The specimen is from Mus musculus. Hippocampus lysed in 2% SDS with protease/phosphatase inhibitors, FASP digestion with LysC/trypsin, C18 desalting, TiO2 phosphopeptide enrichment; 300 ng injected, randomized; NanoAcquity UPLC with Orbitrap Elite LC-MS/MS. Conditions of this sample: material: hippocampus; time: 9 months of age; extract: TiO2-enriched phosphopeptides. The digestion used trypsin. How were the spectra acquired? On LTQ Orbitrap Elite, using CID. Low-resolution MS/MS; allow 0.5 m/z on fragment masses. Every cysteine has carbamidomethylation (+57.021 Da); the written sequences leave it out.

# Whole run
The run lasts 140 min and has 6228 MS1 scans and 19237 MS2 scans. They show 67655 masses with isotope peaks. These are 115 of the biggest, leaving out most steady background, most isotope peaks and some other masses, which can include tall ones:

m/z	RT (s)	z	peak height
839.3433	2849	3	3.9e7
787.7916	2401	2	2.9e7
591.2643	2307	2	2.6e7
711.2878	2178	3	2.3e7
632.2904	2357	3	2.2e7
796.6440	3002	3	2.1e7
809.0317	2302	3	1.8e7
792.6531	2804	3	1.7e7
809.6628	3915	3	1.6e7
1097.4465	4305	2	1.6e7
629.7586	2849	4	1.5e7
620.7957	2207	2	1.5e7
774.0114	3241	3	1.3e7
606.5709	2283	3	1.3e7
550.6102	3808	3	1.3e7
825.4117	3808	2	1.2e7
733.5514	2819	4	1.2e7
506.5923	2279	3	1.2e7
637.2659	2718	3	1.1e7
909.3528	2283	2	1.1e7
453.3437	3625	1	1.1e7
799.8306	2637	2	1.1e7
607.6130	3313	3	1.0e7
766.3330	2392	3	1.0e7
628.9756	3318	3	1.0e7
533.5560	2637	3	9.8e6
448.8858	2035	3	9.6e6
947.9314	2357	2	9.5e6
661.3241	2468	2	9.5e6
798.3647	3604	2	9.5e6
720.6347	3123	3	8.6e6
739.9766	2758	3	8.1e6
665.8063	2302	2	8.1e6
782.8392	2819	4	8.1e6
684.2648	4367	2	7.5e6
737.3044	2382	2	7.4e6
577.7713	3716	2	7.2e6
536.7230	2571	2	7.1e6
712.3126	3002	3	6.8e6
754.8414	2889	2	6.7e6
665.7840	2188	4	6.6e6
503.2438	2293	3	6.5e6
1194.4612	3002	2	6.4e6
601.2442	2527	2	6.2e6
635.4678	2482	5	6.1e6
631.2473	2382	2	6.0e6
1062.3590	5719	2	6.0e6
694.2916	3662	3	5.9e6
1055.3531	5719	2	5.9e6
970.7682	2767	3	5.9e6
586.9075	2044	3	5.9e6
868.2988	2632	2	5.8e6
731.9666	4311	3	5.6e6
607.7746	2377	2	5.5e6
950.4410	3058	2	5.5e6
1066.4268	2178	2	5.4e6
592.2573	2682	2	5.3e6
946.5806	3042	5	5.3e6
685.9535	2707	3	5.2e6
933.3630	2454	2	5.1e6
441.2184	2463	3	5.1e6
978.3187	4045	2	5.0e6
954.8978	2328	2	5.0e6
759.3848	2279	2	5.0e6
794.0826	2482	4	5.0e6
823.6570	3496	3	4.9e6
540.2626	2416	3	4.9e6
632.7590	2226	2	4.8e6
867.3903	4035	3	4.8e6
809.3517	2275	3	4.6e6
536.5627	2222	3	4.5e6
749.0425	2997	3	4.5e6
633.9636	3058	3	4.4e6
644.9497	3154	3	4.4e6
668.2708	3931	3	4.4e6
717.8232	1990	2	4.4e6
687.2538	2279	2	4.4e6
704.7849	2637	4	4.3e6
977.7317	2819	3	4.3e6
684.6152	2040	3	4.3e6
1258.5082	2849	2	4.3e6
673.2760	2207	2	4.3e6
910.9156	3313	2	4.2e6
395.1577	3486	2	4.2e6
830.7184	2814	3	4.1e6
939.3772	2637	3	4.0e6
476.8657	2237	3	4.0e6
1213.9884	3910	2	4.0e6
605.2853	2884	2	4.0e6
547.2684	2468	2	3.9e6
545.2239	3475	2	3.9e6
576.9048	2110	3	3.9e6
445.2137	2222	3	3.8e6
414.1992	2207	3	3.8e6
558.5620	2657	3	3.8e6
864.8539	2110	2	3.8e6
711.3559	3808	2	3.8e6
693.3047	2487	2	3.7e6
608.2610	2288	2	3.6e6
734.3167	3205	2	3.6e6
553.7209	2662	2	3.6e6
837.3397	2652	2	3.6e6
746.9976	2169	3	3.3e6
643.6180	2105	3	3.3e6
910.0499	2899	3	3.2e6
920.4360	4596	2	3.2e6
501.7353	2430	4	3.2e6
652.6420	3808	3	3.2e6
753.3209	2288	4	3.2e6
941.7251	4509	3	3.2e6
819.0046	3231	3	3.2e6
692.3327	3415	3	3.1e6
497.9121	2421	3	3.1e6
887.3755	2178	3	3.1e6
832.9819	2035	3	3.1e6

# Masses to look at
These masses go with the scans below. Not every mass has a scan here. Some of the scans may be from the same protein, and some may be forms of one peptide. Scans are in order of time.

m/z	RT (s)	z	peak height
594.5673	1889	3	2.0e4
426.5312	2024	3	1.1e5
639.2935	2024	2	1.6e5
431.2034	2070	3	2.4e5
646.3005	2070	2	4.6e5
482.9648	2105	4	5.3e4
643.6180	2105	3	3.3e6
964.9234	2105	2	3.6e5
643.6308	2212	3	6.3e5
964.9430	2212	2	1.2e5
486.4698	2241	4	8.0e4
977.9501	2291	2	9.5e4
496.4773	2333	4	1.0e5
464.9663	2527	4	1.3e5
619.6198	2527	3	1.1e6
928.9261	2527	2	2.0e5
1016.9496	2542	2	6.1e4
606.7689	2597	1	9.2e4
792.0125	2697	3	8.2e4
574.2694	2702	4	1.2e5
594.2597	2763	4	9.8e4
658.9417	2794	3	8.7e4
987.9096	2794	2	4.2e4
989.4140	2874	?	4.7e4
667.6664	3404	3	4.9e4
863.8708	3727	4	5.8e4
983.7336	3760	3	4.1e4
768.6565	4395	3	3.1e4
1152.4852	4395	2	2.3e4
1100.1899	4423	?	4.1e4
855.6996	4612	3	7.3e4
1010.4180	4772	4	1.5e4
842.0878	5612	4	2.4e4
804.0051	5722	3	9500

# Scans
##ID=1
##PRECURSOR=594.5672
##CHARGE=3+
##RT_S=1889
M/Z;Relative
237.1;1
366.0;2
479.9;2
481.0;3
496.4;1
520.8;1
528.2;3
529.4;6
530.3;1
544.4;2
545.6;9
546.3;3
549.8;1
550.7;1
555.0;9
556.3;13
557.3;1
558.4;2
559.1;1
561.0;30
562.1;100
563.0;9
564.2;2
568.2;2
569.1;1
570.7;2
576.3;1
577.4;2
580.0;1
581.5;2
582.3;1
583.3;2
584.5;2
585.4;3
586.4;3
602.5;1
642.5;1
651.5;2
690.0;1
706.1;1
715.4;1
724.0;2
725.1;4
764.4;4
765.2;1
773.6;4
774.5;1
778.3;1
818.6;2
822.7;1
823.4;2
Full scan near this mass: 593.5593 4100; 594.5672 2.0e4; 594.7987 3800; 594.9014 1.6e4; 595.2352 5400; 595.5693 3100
Peak labels: 529.4 = y8++; 481.0 = b4; 725.1 = b6 +ED; 561.0 = b9++ +NDS[Phospho]; 562.1 = precursor-H3PO4+++
Likeliest peptide: HVEDEDNDS[Phospho]KEQEK (confidence 99%)
Source protein: Ceramide kinase (Cerk, Q8K4Q7)

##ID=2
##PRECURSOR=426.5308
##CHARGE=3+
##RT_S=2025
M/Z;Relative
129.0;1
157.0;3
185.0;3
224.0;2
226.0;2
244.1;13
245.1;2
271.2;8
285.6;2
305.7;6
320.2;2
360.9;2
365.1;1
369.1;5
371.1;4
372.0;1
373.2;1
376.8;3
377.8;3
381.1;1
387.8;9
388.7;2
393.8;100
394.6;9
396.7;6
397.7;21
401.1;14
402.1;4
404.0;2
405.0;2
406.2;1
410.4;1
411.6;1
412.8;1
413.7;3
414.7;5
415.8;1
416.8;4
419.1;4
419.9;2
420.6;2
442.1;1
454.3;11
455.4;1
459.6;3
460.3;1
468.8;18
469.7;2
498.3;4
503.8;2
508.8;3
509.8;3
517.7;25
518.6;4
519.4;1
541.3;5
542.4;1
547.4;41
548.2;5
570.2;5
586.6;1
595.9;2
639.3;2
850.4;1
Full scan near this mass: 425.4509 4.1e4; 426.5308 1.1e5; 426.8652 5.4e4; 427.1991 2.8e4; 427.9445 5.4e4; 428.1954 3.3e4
Peak labels: 244.1 = y2 +PK; 541.3 = y5 +PAE; 271.2 = y5++; 454.3 = y8++ +AKS[Phospho]; 547.4 = y10++ +GE; 595.9 = y11++ +P; 397.7 = y11+++; 185.0 = b2 +SP; 371.1 = b4 +GE; 570.2 = b6 +AK; 517.7 = b10++; 226.0 = y2-H2O; 305.7 = y6-H3PO4++; 498.3 = y10-H3PO4++; 639.3 = b7-H3PO4; 320.2 = b7-H3PO4++; 468.8 = b10-H3PO4++; 157.0 = a2; 393.8 = precursor-H3PO4+++; 420.6 = precursor-H2O+++; 372.0 = b4 M+1; 542.4 = y5 M+1
Likeliest peptide: SPGEAKS[Phospho]PAEPK (confidence 99%)
Source protein: Neurofilament heavy polypeptide (Nefh, P19246)

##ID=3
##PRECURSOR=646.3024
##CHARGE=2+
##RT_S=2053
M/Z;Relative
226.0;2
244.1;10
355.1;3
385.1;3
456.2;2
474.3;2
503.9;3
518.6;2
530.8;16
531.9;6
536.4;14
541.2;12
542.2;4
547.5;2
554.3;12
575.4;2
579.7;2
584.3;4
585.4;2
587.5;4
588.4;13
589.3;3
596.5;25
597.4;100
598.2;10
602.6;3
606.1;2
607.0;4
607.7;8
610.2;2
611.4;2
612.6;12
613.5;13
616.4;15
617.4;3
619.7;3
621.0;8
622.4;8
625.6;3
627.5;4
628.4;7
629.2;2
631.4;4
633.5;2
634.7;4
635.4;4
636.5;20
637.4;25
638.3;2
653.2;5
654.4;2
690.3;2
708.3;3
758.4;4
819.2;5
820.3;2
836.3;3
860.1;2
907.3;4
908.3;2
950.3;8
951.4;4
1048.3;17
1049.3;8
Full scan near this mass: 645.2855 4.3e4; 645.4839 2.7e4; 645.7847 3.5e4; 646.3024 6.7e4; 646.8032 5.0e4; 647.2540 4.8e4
Peak labels: 244.1 = y2 +PK; 541.2 = y5 +PAE; 708.3 = y6 +S[Phospho]; 836.3 = y7 +K; 907.3 = y8 +A; 554.3 = y10++ +AE; 385.1 = b4; 456.2 = b5 +A; 584.3 = b6 +K; 1048.3 = b10; 226.0 = y2-H2O; 610.2 = y6-H3PO4; 690.3 = y6-H2O; 819.2 = y7-NH3; 653.2 = b7-H3PO4; 950.3 = b10-H3PO4; 597.4 = precursor-H3PO4++; 637.4 = precursor-H2O++; 542.2 = y5 M+1; 654.4 = b7-H3PO4 M+1; 908.3 = y8 M+1; 951.4 = b10-H3PO4 M+1; 1049.3 = b10 M+1
Likeliest peptide: SPAEAKS[Phospho]PAEPK (confidence 99%)
Source protein: Neurofilament heavy polypeptide (Nefh, P19246)

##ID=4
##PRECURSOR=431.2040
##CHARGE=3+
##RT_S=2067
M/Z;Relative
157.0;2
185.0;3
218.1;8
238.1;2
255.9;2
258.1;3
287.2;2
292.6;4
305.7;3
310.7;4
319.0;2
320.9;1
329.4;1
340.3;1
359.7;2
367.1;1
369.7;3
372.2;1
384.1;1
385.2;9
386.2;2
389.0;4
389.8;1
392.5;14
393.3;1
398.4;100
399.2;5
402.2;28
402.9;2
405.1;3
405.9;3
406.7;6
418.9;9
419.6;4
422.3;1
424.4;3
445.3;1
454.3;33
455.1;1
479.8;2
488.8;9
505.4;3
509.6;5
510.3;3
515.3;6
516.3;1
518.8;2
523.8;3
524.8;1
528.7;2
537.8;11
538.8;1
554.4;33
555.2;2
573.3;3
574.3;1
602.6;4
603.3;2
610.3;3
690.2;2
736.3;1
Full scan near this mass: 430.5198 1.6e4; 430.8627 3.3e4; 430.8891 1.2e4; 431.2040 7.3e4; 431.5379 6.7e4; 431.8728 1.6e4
Peak labels: 218.1 = y2 +AK; 515.3 = y5 +PAE; 258.1 = y5++; 454.3 = y8++ +PKS[Phospho]; 518.8 = y9++ +E; 554.4 = y10++ +A; 402.2 = y11+++ +P; 185.0 = b2 +SP; 385.2 = b4 +AE; 610.3 = b6 +PK; 305.7 = b6++; 537.8 = b10++; 573.3 = b11++ +A; 292.6 = y6-H3PO4++; 505.4 = y10-H3PO4++; 424.4 = b9-H3PO4++; 488.8 = b10-H3PO4++; 157.0 = a2; 398.4 = precursor-H3PO4+++; 386.2 = b4 M+1; 516.3 = y5 M+1
Likeliest peptide: SPAEPKS[Phospho]PAEAK (confidence 99%)
Source protein: Neurofilament heavy polypeptide (Nefh, P19246)

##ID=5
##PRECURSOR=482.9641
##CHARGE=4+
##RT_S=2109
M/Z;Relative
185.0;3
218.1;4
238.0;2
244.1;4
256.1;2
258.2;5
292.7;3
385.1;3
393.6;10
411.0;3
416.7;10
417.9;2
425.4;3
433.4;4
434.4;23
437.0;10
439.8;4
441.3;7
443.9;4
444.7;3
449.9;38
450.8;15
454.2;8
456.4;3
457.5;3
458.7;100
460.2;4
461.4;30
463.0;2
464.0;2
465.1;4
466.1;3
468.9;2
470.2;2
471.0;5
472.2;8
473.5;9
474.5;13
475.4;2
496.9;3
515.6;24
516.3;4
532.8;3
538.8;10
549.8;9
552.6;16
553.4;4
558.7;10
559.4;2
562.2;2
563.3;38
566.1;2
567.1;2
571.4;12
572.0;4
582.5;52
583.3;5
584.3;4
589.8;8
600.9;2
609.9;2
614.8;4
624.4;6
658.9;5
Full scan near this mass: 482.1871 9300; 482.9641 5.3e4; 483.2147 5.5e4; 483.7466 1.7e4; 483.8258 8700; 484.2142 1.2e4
Peak labels: 218.1 = y2 +AK; 393.6 = y11+++; 558.7 = y15+++; 582.5 = y16+++ +A; 185.0 = b2 +SP; 256.1 = b3 +A; 385.1 = b4 +E; 571.4 = b16+++; 658.9 = b13-H3PO4++; 416.7 = b12+++ or y12-H3PO4+++; 472.2 = b14-H3PO4+++ or b13+++; 458.7 = precursor-H3PO4++++
Likeliest peptide: SPAEAKS[Phospho]PAEAKS[Phospho]PAEAK (confidence 90%); else S[Phospho]PAEAKSPAEAKS[Phospho]PAEAK (confidence 5%)
Source protein: Neurofilament heavy polypeptide (Nefh, P19246)

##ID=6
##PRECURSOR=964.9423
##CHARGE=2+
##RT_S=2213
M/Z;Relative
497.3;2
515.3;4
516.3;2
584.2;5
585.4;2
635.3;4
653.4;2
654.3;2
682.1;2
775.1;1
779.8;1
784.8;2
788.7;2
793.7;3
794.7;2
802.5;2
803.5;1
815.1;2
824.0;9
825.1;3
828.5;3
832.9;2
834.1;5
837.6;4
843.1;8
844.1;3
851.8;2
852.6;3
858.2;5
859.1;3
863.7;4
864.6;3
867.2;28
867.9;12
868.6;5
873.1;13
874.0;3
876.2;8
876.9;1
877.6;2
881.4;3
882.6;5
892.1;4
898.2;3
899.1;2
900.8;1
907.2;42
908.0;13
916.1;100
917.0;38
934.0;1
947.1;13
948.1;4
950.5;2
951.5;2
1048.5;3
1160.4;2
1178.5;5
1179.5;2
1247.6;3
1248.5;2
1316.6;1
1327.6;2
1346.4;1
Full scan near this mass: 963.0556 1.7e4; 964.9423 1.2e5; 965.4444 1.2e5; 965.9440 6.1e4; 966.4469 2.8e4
Peak labels: 515.3 = y5; 881.4 = y8 +AKS[Phospho]; 1178.5 = y11 +PAE; 837.6 = y15++; 873.1 = y16++ +A; 1048.5 = b10; 824.0 = y16-H3PO4++; 653.4 = b7-H3PO4; 950.5 = b10-H3PO4; 1316.6 = b13-H3PO4; 843.1 = b17-H3PO4++; 916.1 = precursor-H3PO4++; 1179.5 = y11 M+1
Likeliest peptide: SPAEAKS[Phospho]PAEAKS[Phospho]PATVK (confidence 85%); else other (confidence 15%)
Source protein: Neurofilament heavy polypeptide (Nefh, P19246)

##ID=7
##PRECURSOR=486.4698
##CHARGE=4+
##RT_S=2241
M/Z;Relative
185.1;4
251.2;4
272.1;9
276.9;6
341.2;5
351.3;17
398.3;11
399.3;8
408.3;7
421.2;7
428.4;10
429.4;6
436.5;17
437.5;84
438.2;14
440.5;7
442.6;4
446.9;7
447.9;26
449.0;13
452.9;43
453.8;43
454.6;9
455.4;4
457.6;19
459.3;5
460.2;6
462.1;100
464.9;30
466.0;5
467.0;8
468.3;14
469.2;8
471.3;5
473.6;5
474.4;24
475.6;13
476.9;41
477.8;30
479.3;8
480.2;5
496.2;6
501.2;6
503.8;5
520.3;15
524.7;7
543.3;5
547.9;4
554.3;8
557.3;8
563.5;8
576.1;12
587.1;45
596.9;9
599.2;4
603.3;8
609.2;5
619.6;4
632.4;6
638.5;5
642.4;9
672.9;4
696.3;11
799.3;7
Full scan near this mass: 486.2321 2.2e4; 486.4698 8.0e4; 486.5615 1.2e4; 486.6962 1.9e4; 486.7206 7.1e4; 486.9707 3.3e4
Peak labels: 501.2 = y5; 596.9 = y11++; 460.2 = b9++; 524.7 = b10++ +E; 638.5 = b12++ +VK; 576.1 = b16+++; 437.5 = y13-H3PO4+++; 438.2 = b5-H3PO4; 672.9 = b13-H3PO4++; 462.1 = precursor-H3PO4++++
Likeliest peptide: S[Phospho]PAEAKSPAEVKS[Phospho]PGEAK (confidence 65%); else SPAEAKS[Phospho]PAEVKS[Phospho]PGEAK (confidence 30%)
Source protein: Neurofilament heavy polypeptide (Nefh, P19246)

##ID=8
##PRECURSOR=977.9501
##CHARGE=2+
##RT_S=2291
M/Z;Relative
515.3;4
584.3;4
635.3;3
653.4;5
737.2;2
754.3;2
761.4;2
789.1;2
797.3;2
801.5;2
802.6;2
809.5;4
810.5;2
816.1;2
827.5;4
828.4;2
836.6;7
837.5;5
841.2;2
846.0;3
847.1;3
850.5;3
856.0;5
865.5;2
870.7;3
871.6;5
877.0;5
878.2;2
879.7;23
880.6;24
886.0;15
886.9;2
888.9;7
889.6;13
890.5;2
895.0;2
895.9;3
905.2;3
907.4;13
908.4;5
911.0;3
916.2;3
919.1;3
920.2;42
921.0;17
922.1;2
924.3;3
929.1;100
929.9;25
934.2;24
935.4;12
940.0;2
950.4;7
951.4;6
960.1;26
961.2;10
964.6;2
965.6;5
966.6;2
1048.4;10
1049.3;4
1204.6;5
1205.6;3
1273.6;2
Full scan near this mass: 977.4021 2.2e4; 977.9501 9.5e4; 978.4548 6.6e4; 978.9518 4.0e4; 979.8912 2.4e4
Against scan 3, the neutral mass is about 663.30 Da heavier. The peaks in common include that scan's b10. Shifted by that mass: that scan's y2 to 907.4 (y8 here), y5 to 1204.6 (y11 here).
Peak labels: 515.3 = y5; 907.4 = y8 +PKS[Phospho]; 1204.6 = y11 +PAE; 934.2 = y17++; 1048.4 = b10; 809.5 = y8-H3PO4; 653.4 = b7-H3PO4; 950.4 = b10-H3PO4; 929.1 = precursor-H3PO4++; 908.4 = y8 M+1; 1049.3 = b10 M+1; 1205.6 = y11 M+1
Likeliest peptide: SPAEAKS[Phospho]PAEPKS[Phospho]PATVK (confidence 95%)
Source protein: Neurofilament heavy polypeptide (Nefh, P19246)

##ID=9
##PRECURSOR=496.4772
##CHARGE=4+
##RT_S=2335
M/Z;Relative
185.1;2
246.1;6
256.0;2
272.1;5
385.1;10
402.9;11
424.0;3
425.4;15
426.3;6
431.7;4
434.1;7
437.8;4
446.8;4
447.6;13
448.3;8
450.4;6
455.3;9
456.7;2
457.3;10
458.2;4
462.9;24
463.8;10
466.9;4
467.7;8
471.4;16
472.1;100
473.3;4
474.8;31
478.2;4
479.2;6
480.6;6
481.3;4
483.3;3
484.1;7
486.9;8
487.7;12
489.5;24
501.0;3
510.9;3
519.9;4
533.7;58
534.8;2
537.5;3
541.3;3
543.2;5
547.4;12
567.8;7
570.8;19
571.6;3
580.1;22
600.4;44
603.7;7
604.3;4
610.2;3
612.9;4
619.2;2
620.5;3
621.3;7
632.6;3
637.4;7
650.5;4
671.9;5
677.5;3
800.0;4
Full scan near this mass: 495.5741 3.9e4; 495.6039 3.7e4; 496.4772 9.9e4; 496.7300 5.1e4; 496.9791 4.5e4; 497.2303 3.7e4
Relative to scan 4, the neutral mass is about 691.29 Da heavier. Recurring here: that scan's b2, b4 and b6.
Peak labels: 246.1 = y2 +VK; 543.2 = y5 +PAE; 455.3 = y8++ +AKS[Phospho]; 402.9 = y11+++ +PAE; 533.7 = y14+++ +PKS[Phospho]; 600.4 = y16+++ +AE; 185.1 = b2 +SP; 256.0 = b3 +A; 385.1 = b4 +E; 610.2 = b6 +PK; 425.4 = b12+++; 580.1 = b16+++; 671.9 = b13-H3PO4++; 472.1 = precursor-H3PO4++++
Likeliest peptide: SPAEPKS[Phospho]PAEAKS[Phospho]PAEVK (confidence 98%)
Source protein: Neurofilament heavy polypeptide (Nefh, P19246)

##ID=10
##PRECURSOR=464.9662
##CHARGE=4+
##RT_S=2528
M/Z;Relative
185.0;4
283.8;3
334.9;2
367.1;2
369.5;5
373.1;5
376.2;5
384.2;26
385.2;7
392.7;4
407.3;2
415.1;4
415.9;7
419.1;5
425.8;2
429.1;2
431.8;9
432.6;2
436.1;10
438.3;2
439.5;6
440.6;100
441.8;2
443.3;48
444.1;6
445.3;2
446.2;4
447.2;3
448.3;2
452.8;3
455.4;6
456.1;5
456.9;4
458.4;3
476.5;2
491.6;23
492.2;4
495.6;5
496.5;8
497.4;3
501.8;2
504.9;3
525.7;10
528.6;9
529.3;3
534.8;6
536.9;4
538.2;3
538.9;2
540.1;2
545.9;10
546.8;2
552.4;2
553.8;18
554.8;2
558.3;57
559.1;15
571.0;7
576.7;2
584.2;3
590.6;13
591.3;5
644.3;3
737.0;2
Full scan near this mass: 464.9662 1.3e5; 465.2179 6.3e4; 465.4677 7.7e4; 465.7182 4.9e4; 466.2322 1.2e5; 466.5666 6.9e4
Peak labels: 373.1 = y3 +PEK; 384.2 = y6++ +VKS[Phospho]; 553.8 = y9++ +PIE; 491.6 = y12+++ +AKS[Phospho]; 558.3 = y14+++ +AE; 590.6 = y15+++ +P; 185.0 = b2 +SP; 584.2 = b6; 545.9 = b10++; 525.7 = y14-H3PO4+++; 440.6 = precursor-H3PO4++++
Likeliest peptide: SPAEAKS[Phospho]PIEVKS[Phospho]PEK (confidence 95%)
Source protein: Neurofilament heavy polypeptide (Nefh, P19246)

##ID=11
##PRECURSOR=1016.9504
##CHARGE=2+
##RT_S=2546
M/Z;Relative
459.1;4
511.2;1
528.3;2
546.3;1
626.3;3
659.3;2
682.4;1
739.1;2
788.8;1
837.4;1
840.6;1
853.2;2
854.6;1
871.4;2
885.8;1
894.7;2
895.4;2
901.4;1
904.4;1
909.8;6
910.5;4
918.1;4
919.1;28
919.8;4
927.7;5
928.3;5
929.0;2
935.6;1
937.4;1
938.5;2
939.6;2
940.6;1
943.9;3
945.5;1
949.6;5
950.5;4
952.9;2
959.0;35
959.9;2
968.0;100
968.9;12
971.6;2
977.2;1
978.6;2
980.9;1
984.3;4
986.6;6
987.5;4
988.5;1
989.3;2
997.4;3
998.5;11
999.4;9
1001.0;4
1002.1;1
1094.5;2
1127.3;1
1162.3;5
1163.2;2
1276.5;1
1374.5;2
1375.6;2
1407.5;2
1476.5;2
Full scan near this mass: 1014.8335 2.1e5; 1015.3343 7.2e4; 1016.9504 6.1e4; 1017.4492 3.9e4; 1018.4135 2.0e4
Peak labels: 626.3 = y5; 938.5 = y8 +PSK; 1162.3 = y10 +GS[Phospho]; 1374.5 = y12 +PD; 659.3 = b6; 928.3 = b9 +PDG; 943.9 = b17++; 528.3 = y5-H3PO4; 1276.5 = y12-H3PO4; 997.4 = b10-H3PO4; 1094.5 = b11-H3PO4; 1476.5 = b14-H3PO4; 968.0 = precursor-H3PO4++; 1163.2 = y10 M+1; 1375.6 = y12 M+1
Likeliest peptide: TEEVLSPDGS[Phospho]PSKS[Phospho]PSKK (confidence 70%); else TEEVLSPDGS[Phospho]PSKSPS[Phospho]KK (confidence 25%)
Source protein: Gamma-adducin (Add3, Q9QYB5)

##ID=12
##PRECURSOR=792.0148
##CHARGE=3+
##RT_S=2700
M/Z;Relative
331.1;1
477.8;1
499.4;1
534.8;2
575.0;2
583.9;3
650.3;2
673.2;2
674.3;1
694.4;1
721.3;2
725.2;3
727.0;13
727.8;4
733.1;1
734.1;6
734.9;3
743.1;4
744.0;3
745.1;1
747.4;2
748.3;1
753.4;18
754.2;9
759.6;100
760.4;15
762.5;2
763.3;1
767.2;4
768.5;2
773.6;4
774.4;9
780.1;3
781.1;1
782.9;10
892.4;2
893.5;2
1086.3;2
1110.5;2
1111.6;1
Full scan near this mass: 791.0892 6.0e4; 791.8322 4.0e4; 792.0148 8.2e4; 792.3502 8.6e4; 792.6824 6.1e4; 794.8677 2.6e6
Peak labels: 583.9 = y11++; 782.9 = b14++; 575.0 = y11-H2O++; 892.4 = b7-NH3; 1110.5 = b10-H3PO4; 734.1 = b14-H3PO4++; 759.6 = precursor-H3PO4+++; 893.5 = b7-NH3 M+1; 1111.6 = b10-H3PO4 M+1
Likeliest peptide: S[Phospho]PERTEEVLSPDGSPSKS[Phospho]PSK (confidence 40%); else S[Phospho]PERTEEVLSPDGS[Phospho]PSKSPSK (confidence 15%); else S[Phospho]PERTEEVLSPDGSPS[Phospho]KSPSK (confidence 10%); else SPERTEEVLS[Phospho]PDGSPSKS[Phospho]PSK (confidence 10%); else other (confidence 25%)
Source protein: Gamma-adducin (Add3, Q9QYB5), if the peptide is right

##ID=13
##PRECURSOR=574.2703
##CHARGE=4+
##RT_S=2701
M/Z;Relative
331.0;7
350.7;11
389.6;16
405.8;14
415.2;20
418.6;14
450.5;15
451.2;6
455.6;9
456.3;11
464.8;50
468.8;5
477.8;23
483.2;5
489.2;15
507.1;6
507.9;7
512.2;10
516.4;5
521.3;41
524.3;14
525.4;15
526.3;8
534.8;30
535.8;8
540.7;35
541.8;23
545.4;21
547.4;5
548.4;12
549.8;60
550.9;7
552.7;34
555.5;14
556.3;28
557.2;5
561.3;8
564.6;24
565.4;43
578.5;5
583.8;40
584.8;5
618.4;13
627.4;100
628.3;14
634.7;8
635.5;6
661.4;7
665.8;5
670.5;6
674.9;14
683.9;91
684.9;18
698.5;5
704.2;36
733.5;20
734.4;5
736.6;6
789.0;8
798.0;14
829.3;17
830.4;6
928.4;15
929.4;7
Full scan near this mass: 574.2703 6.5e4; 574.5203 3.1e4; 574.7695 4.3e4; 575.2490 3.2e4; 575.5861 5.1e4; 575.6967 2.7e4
Peak labels: 331.0 = y3 +PSK; 405.8 = y7++; 477.8 = y9++ +GS; 583.8 = y11++ +PD; 627.4 = y12++ +S; 683.9 = y13++ +L; 733.5 = y14++ +V; 798.0 = y15++ +E; 704.2 = y19+++; 350.7 = b6++; 829.3 = b7 +E; 415.2 = b7++; 928.4 = b8 +V; 464.8 = b8++; 521.3 = b9++ +L; 578.5 = y12-H3PO4++; 534.8 = y11-H3PO4++ or y10++; 549.8 = precursor-H3PO4++++; 830.4 = b7 M+1; 929.4 = b8 M+1
Likeliest peptide: SPERTEEVLSPDGSPSKS[Phospho]PSK (confidence 35%); else SPERTEEVLSPDGSPS[Phospho]KSPSK (confidence 30%); else SPERTEEVLSPDGS[Phospho]PSKSPSK (confidence 30%)
Source protein: Gamma-adducin (Add3, Q9QYB5)

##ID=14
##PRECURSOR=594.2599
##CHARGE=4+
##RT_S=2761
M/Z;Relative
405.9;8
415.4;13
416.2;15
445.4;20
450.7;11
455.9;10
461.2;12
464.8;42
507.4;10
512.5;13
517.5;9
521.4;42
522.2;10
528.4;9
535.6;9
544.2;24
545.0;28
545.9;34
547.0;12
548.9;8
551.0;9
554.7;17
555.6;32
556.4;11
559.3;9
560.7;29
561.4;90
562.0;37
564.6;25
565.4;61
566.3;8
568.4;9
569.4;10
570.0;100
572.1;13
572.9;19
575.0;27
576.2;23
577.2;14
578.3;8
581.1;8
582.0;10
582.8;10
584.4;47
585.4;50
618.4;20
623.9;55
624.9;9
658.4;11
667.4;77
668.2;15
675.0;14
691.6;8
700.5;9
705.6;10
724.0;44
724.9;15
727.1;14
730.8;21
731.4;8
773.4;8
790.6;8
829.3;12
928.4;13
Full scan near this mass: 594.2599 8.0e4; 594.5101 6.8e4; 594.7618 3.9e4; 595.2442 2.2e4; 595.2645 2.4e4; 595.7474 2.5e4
Peak labels: 623.9 = y11++; 667.4 = y12++ +S; 724.0 = y13++ +L; 773.4 = y14++ +V; 829.3 = b7; 415.4 = b7++; 928.4 = b8 +V; 464.8 = b8++; 521.4 = b9++ +L; 528.4 = y5-H3PO4; 570.0 = precursor-H3PO4++++
Likeliest peptide: SPERTEEVLSPDGS[Phospho]PSKS[Phospho]PSK (confidence 50%); else SPERTEEVLSPDGS[Phospho]PS[Phospho]KSPSK (confidence 15%); else SPERTEEVLSPDGS[Phospho]PSKSPS[Phospho]K (confidence 10%); else SPERTEEVLSPDGSPSKS[Phospho]PS[Phospho]K (confidence 10%); else other (confidence 15%)
Source protein: Gamma-adducin (Add3, Q9QYB5)

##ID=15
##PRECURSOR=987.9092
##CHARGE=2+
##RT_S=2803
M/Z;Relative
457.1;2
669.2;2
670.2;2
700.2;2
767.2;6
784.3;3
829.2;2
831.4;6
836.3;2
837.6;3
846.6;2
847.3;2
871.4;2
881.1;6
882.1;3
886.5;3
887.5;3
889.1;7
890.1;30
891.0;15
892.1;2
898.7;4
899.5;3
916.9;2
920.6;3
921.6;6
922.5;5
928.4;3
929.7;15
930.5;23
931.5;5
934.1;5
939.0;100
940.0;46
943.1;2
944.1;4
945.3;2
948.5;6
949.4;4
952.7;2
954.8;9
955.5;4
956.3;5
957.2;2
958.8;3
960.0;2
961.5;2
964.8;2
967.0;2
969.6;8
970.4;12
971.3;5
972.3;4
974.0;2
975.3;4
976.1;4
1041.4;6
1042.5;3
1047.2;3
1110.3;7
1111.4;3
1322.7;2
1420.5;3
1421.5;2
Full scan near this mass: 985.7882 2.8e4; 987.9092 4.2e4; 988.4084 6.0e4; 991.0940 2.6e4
Peak labels: 767.2 = y7; 934.1 = y8 +S[Phospho]; 1047.2 = y9 +L; 700.2 = b6; 829.2 = b7 +E; 928.4 = b8 +V; 1041.4 = b9 +L; 1420.5 = b12 +S[Phospho]PD; 457.1 = y5-H3PO4; 669.2 = y7-H3PO4; 836.3 = y8-H3PO4; 1110.3 = b10-H3PO4; 1322.7 = b12-H3PO4; 939.0 = precursor-H3PO4++; 1042.5 = b9 M+1; 1111.4 = b10-H3PO4 M+1; 1421.5 = b12 M+1
Likeliest peptide: SPERTEEVLS[Phospho]PDGS[Phospho]PSK (confidence 85%); else SPERTEEVLS[Phospho]PDGSPS[Phospho]K (confidence 15%)
Source protein: Gamma-adducin (Add3, Q9QYB5)

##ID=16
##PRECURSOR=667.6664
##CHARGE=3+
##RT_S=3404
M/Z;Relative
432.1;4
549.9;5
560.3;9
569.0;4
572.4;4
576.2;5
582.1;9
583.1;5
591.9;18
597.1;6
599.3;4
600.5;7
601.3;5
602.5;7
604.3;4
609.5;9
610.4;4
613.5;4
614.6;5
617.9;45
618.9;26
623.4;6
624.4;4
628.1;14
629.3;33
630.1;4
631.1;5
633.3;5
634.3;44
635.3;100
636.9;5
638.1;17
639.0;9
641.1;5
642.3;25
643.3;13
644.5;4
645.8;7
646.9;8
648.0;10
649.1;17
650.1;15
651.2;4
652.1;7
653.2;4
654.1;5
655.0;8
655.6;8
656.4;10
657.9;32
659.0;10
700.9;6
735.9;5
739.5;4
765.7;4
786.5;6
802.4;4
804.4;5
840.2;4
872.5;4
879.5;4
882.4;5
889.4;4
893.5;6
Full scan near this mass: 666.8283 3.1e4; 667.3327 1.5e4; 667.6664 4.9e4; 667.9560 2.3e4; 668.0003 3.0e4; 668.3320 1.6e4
Peak labels: 572.4 = y5; 560.3 = y10++; 617.9 = y11++ +D; 882.4 = b8; 642.3 = y6-NH3; 635.3 = precursor-H3PO4+++; 643.3 = y6-NH3 M+1
Likeliest peptide: KEPVANQDPVS[Phospho]PSLVQGR (confidence 85%); else other (confidence 15%)
Source protein: Muscarinic acetylcholine receptor M2 (Chrm2, Q9ERZ4)

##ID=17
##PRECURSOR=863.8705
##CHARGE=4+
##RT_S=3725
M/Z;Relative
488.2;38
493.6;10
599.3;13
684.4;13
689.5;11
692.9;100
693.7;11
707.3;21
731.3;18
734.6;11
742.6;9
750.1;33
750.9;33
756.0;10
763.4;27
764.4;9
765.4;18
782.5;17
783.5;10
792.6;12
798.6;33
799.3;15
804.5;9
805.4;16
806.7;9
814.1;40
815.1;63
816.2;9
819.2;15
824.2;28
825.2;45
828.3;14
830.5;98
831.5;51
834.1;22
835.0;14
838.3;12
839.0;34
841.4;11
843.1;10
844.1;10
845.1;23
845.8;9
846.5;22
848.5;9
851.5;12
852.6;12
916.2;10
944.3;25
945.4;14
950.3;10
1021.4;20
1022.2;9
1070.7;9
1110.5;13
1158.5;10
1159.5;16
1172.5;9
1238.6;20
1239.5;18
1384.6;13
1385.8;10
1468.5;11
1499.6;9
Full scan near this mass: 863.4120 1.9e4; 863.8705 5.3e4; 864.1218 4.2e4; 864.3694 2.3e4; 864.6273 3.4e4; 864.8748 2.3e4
Peak labels: 707.3 = y7; 599.3 = b6; 1468.5 = b13; 689.5 = y7-H2O; 839.0 = precursor-H3PO4++++
Likeliest peptide: LEEGVAS[Phospho]DEEEAEGAEPGSAPGQEPEAPPPATPQ (confidence 55%); else other (confidence 45%)
Source protein: Myosin-14 (Myh14, Q6URW6), if the peptide is right

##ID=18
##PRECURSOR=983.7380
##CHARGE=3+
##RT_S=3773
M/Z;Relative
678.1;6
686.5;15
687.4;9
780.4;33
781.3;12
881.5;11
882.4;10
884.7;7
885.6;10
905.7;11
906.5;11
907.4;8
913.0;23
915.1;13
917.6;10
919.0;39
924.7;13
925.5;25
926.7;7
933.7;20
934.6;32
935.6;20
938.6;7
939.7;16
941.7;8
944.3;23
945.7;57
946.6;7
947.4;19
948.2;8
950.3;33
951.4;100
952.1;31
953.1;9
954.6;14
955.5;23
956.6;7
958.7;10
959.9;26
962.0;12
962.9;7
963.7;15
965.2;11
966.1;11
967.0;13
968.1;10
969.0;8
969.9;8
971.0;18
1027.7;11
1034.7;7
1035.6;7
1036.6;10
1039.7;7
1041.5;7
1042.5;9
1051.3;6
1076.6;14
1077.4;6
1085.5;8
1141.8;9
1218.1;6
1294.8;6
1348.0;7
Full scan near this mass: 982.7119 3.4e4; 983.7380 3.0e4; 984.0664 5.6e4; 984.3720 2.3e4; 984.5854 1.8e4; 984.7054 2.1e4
Peak labels: 780.4 = y7; 881.5 = y8 +T; 1041.5 = y9 +C; 919.0 = y16-H3PO4++; 1036.6 = b18-H3PO4++; 1076.6 = b18-H2O++ or y19-H3PO4++; 951.4 = precursor-H3PO4+++; 781.3 = y7 M+1
Likeliest peptide: VRPYIAEGES[Phospho]DTDS[Phospho]DLCTPCGPPPR (confidence 25%); else VRPYIAEGESDT[Phospho]DS[Phospho]DLCTPCGPPPR (confidence 15%); else VRPYIAEGES[Phospho]DT[Phospho]DSDLCTPCGPPPR (confidence 10%); else other (confidence 50%)
Source protein: Isoform 12 of Potassium voltage-gated channel subfamily KQT member 2 (Kcnq2, Q9Z351-12) (or a close relative), if the peptide is right

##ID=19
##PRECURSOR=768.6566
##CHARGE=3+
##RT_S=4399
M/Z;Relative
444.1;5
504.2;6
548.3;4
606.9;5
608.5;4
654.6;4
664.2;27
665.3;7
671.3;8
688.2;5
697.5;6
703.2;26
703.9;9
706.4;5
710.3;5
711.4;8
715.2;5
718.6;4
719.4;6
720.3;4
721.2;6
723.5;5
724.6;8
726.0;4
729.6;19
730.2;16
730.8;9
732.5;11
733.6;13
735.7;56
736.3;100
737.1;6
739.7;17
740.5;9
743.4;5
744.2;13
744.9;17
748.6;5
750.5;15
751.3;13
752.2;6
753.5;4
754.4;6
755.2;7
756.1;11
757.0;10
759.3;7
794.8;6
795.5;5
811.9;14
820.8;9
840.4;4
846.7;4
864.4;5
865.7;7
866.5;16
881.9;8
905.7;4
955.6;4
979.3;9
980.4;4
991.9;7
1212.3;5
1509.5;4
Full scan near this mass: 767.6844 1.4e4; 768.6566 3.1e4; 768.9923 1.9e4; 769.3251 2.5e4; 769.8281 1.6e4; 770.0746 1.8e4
Peak labels: 504.2 = y4; 664.2 = y5 +C; 864.4 = y7 +SI; 979.3 = y8 +D; 840.4 = b7; 1212.3 = b10 +DQE; 606.9 = b10++; 820.8 = b14++; 759.3 = y6-H2O; 1509.5 = b13-H2O; 811.9 = b14-H2O++; 991.9 = b17-H2O++; 736.3 = precursor-H3PO4+++; 665.3 = y5 M+1; 980.4 = y8 M+1
Likeliest peptide: VENGS[Phospho]LCDQEIDSICSIER (confidence 90%)
Source protein: Phosphatidylinositol 3,4,5-trisphosphate 3-phosphatase and dual-specificity protein phosphatase PTEN (Pten, Q3UUN5)

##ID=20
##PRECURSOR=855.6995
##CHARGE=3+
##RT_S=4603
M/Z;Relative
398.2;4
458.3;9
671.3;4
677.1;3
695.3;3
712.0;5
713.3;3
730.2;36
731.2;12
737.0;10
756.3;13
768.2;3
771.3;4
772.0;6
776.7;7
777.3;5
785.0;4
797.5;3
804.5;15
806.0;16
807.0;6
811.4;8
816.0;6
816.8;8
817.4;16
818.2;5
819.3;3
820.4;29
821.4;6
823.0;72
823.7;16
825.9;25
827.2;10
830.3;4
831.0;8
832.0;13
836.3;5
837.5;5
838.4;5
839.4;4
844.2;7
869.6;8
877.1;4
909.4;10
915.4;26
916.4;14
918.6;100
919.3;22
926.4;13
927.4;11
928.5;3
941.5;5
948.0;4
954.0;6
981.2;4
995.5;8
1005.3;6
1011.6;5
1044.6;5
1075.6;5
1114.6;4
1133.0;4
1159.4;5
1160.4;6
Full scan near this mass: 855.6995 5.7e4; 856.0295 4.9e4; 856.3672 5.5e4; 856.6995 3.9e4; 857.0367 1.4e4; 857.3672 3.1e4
Peak labels: 671.3 = y6; 915.4 = y8 +PF; 458.3 = y8++; 1044.6 = y9 +E; 1159.4 = y10 +D; 737.0 = y13++ +PSE; 820.4 = y14++ +S[Phospho]; 918.6 = y16++ +PV; 1011.6 = y18++ +GE; 730.2 = b7; 827.2 = b8 +P; 926.4 = b9 +V; 825.9 = b15++; 948.0 = b17++ +PF; 771.3 = y14-H3PO4++; 995.5 = b10-H3PO4; 776.7 = b15-H3PO4++; 811.4 = y14-H2O++ or y22-H2O+++; 909.4 = y16-H2O++ or b9-NH3; 823.0 = precursor-H3PO4+++; 731.2 = b7 M+1; 916.4 = y8 M+1
Likeliest peptide: DGKDQGEPVS[Phospho]PSEDEPFSWPGPK (confidence 95%)
Source protein: Rho GTPase-activating protein 21 (Arhgap21, Q6DFV3)

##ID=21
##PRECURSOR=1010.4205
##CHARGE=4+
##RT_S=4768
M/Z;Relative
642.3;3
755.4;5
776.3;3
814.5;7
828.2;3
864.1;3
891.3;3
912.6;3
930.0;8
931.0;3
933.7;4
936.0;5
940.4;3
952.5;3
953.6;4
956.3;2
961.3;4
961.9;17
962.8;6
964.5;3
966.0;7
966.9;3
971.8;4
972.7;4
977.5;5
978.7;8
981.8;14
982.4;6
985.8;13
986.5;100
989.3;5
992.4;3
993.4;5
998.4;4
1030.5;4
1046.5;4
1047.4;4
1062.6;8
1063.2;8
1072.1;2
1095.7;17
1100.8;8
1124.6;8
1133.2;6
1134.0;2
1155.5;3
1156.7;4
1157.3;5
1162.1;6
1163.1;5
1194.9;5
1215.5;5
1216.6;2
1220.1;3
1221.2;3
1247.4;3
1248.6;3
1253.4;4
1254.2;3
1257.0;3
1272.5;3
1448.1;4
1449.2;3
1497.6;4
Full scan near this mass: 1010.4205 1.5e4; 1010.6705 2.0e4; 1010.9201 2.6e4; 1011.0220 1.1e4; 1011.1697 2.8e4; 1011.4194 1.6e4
Peak labels: 828.2 = y6; 1253.4 = y9 +S[Phospho]EE; 1497.6 = y11 +ED; 1063.2 = y27+++; 1095.7 = y28+++ +P; 642.3 = b6; 755.4 = b7 +L; 1046.5 = b10 +PGH; 1221.2 = b23++; 1155.5 = y9-H3PO4; 985.8 = precursor-H3PO4++++; 1254.2 = y9 M+1
Likeliest peptide: SPLCLALPGHPGALEGRPEEDEDTEDS[Phospho]EES[Phospho]DEELR (confidence 85%); else SPLCLALPGHPGALEGRPEEDEDT[Phospho]EDSEES[Phospho]DEELR (confidence 10%)
Source protein: Serine/threonine-protein kinase LMTK1 (Aatk, Q80YE4)

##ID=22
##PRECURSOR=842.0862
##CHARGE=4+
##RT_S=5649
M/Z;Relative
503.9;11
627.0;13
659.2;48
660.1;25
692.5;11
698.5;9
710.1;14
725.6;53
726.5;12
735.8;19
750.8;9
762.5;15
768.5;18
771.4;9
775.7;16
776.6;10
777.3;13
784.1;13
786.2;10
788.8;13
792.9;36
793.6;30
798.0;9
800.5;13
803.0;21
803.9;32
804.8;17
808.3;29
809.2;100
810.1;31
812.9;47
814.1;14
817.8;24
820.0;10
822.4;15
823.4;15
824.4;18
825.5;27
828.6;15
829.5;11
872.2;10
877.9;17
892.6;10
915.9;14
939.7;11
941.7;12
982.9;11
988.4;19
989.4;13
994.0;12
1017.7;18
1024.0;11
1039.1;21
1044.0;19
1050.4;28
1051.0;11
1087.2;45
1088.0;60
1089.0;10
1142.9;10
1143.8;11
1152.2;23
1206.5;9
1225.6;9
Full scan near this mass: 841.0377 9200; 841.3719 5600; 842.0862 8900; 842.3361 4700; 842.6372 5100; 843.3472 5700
Peak labels: no ion series assigned
Likeliest peptide: unidentified

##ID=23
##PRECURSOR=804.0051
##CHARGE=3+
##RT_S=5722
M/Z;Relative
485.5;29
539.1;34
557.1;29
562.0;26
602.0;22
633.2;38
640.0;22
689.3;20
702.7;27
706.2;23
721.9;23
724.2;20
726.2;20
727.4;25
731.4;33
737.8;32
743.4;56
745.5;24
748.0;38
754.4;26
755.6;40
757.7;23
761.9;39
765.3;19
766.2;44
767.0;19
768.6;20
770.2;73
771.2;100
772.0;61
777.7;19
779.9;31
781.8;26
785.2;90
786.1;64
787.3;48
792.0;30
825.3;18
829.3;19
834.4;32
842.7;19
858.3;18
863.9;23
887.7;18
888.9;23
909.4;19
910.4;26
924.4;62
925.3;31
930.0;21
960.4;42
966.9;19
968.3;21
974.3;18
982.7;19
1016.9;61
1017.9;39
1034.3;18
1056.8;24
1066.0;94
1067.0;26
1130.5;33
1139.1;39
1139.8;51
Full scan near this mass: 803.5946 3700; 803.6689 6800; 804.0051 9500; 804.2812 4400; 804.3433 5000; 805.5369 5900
Peak labels: no ion series assigned
Likeliest peptide: not identified

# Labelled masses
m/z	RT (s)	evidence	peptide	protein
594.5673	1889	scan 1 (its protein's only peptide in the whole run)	HVEDEDNDS[Phospho]KEQEK	Cerk (rests on one peptide)
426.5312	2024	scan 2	SPGEAKS[Phospho]PAEPK	Nefh
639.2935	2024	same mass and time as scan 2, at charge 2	SPGEAKS[Phospho]PAEPK	Nefh
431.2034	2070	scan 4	SPAEPKS[Phospho]PAEAK	Nefh
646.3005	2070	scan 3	SPAEAKS[Phospho]PAEPK	Nefh
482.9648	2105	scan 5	SPAEAKS[Phospho]PAEAKS[Phospho]PAEAK (site uncertain)	Nefh
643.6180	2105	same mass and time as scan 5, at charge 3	SPAEAKS[Phospho]PAEAKS[Phospho]PAEAK (site uncertain)	Nefh
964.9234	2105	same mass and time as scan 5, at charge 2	SPAEAKS[Phospho]PAEAKS[Phospho]PAEAK (site uncertain)	Nefh
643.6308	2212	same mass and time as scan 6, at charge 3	SPAEAKS[Phospho]PAEAKS[Phospho]PATVK	Nefh
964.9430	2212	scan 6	SPAEAKS[Phospho]PAEAKS[Phospho]PATVK	Nefh
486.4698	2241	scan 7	S[Phospho]PAEAKSPAEVKS[Phospho]PGEAK (site uncertain)	Nefh
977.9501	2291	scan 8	SPAEAKS[Phospho]PAEPKS[Phospho]PATVK	Nefh
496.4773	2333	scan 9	SPAEPKS[Phospho]PAEAKS[Phospho]PAEVK	Nefh
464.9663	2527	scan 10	SPAEAKS[Phospho]PIEVKS[Phospho]PEK	Nefh
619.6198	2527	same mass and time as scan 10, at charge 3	SPAEAKS[Phospho]PIEVKS[Phospho]PEK	Nefh
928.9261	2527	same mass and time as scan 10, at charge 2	SPAEAKS[Phospho]PIEVKS[Phospho]PEK	Nefh
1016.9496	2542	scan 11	TEEVLSPDGS[Phospho]PSKS[Phospho]PSKK (site uncertain)	Add3
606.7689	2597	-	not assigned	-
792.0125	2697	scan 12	S[Phospho]PERTEEVLSPDGSPSKS[Phospho]PSK (only a guess)	Add3, if the peptide is right
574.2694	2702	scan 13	SPERTEEVLSPDGSPSKS[Phospho]PSK (site uncertain)	Add3
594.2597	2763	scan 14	SPERTEEVLSPDGS[Phospho]PSKS[Phospho]PSK (site uncertain)	Add3
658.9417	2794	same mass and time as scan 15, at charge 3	SPERTEEVLS[Phospho]PDGS[Phospho]PSK (site uncertain)	Add3
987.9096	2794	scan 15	SPERTEEVLS[Phospho]PDGS[Phospho]PSK (site uncertain)	Add3
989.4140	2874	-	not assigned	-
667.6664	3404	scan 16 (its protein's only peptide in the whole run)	KEPVANQDPVS[Phospho]PSLVQGR	Chrm2 (rests on one peptide)
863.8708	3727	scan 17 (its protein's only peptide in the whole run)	LEEGVAS[Phospho]DEEEAEGAEPGSAPGQEPEAPPPATPQ (uncertain)	Myh14, if the peptide is right (rests on one peptide)
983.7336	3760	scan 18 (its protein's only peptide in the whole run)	VRPYIAEGES[Phospho]DTDS[Phospho]DLCTPCGPPPR (only a guess)	Kcnq2 (or a close relative), if the peptide is right (rests on one peptide)
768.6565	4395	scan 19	VENGS[Phospho]LCDQEIDSICSIER	Pten
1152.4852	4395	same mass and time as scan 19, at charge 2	VENGS[Phospho]LCDQEIDSICSIER	Pten
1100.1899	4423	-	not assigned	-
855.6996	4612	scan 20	DGKDQGEPVS[Phospho]PSEDEPFSWPGPK	Arhgap21
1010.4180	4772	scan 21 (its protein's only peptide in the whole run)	SPLCLALPGHPGALEGRPEEDEDTEDS[Phospho]EES[Phospho]DEELR (site uncertain)	Aatk (rests on one peptide)
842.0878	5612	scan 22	not assigned	-
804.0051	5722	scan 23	not assigned	-

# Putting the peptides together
- Scans 2, 3, 4, 5, 6, 7, 8, 9 and 10: 9 peptides of Neurofilament heavy polypeptide (Nefh, P19246). These scans cover residues 553-588, 601-618, 625-642, 667-702 and 757-772 of its 1090 residues.
- Scans 11, 13, 14 and 15: 3 peptides of Gamma-adducin (Add3, Q9QYB5). These scans cover residues 664-685 of its 706 residues. Scan 12 may belong here too.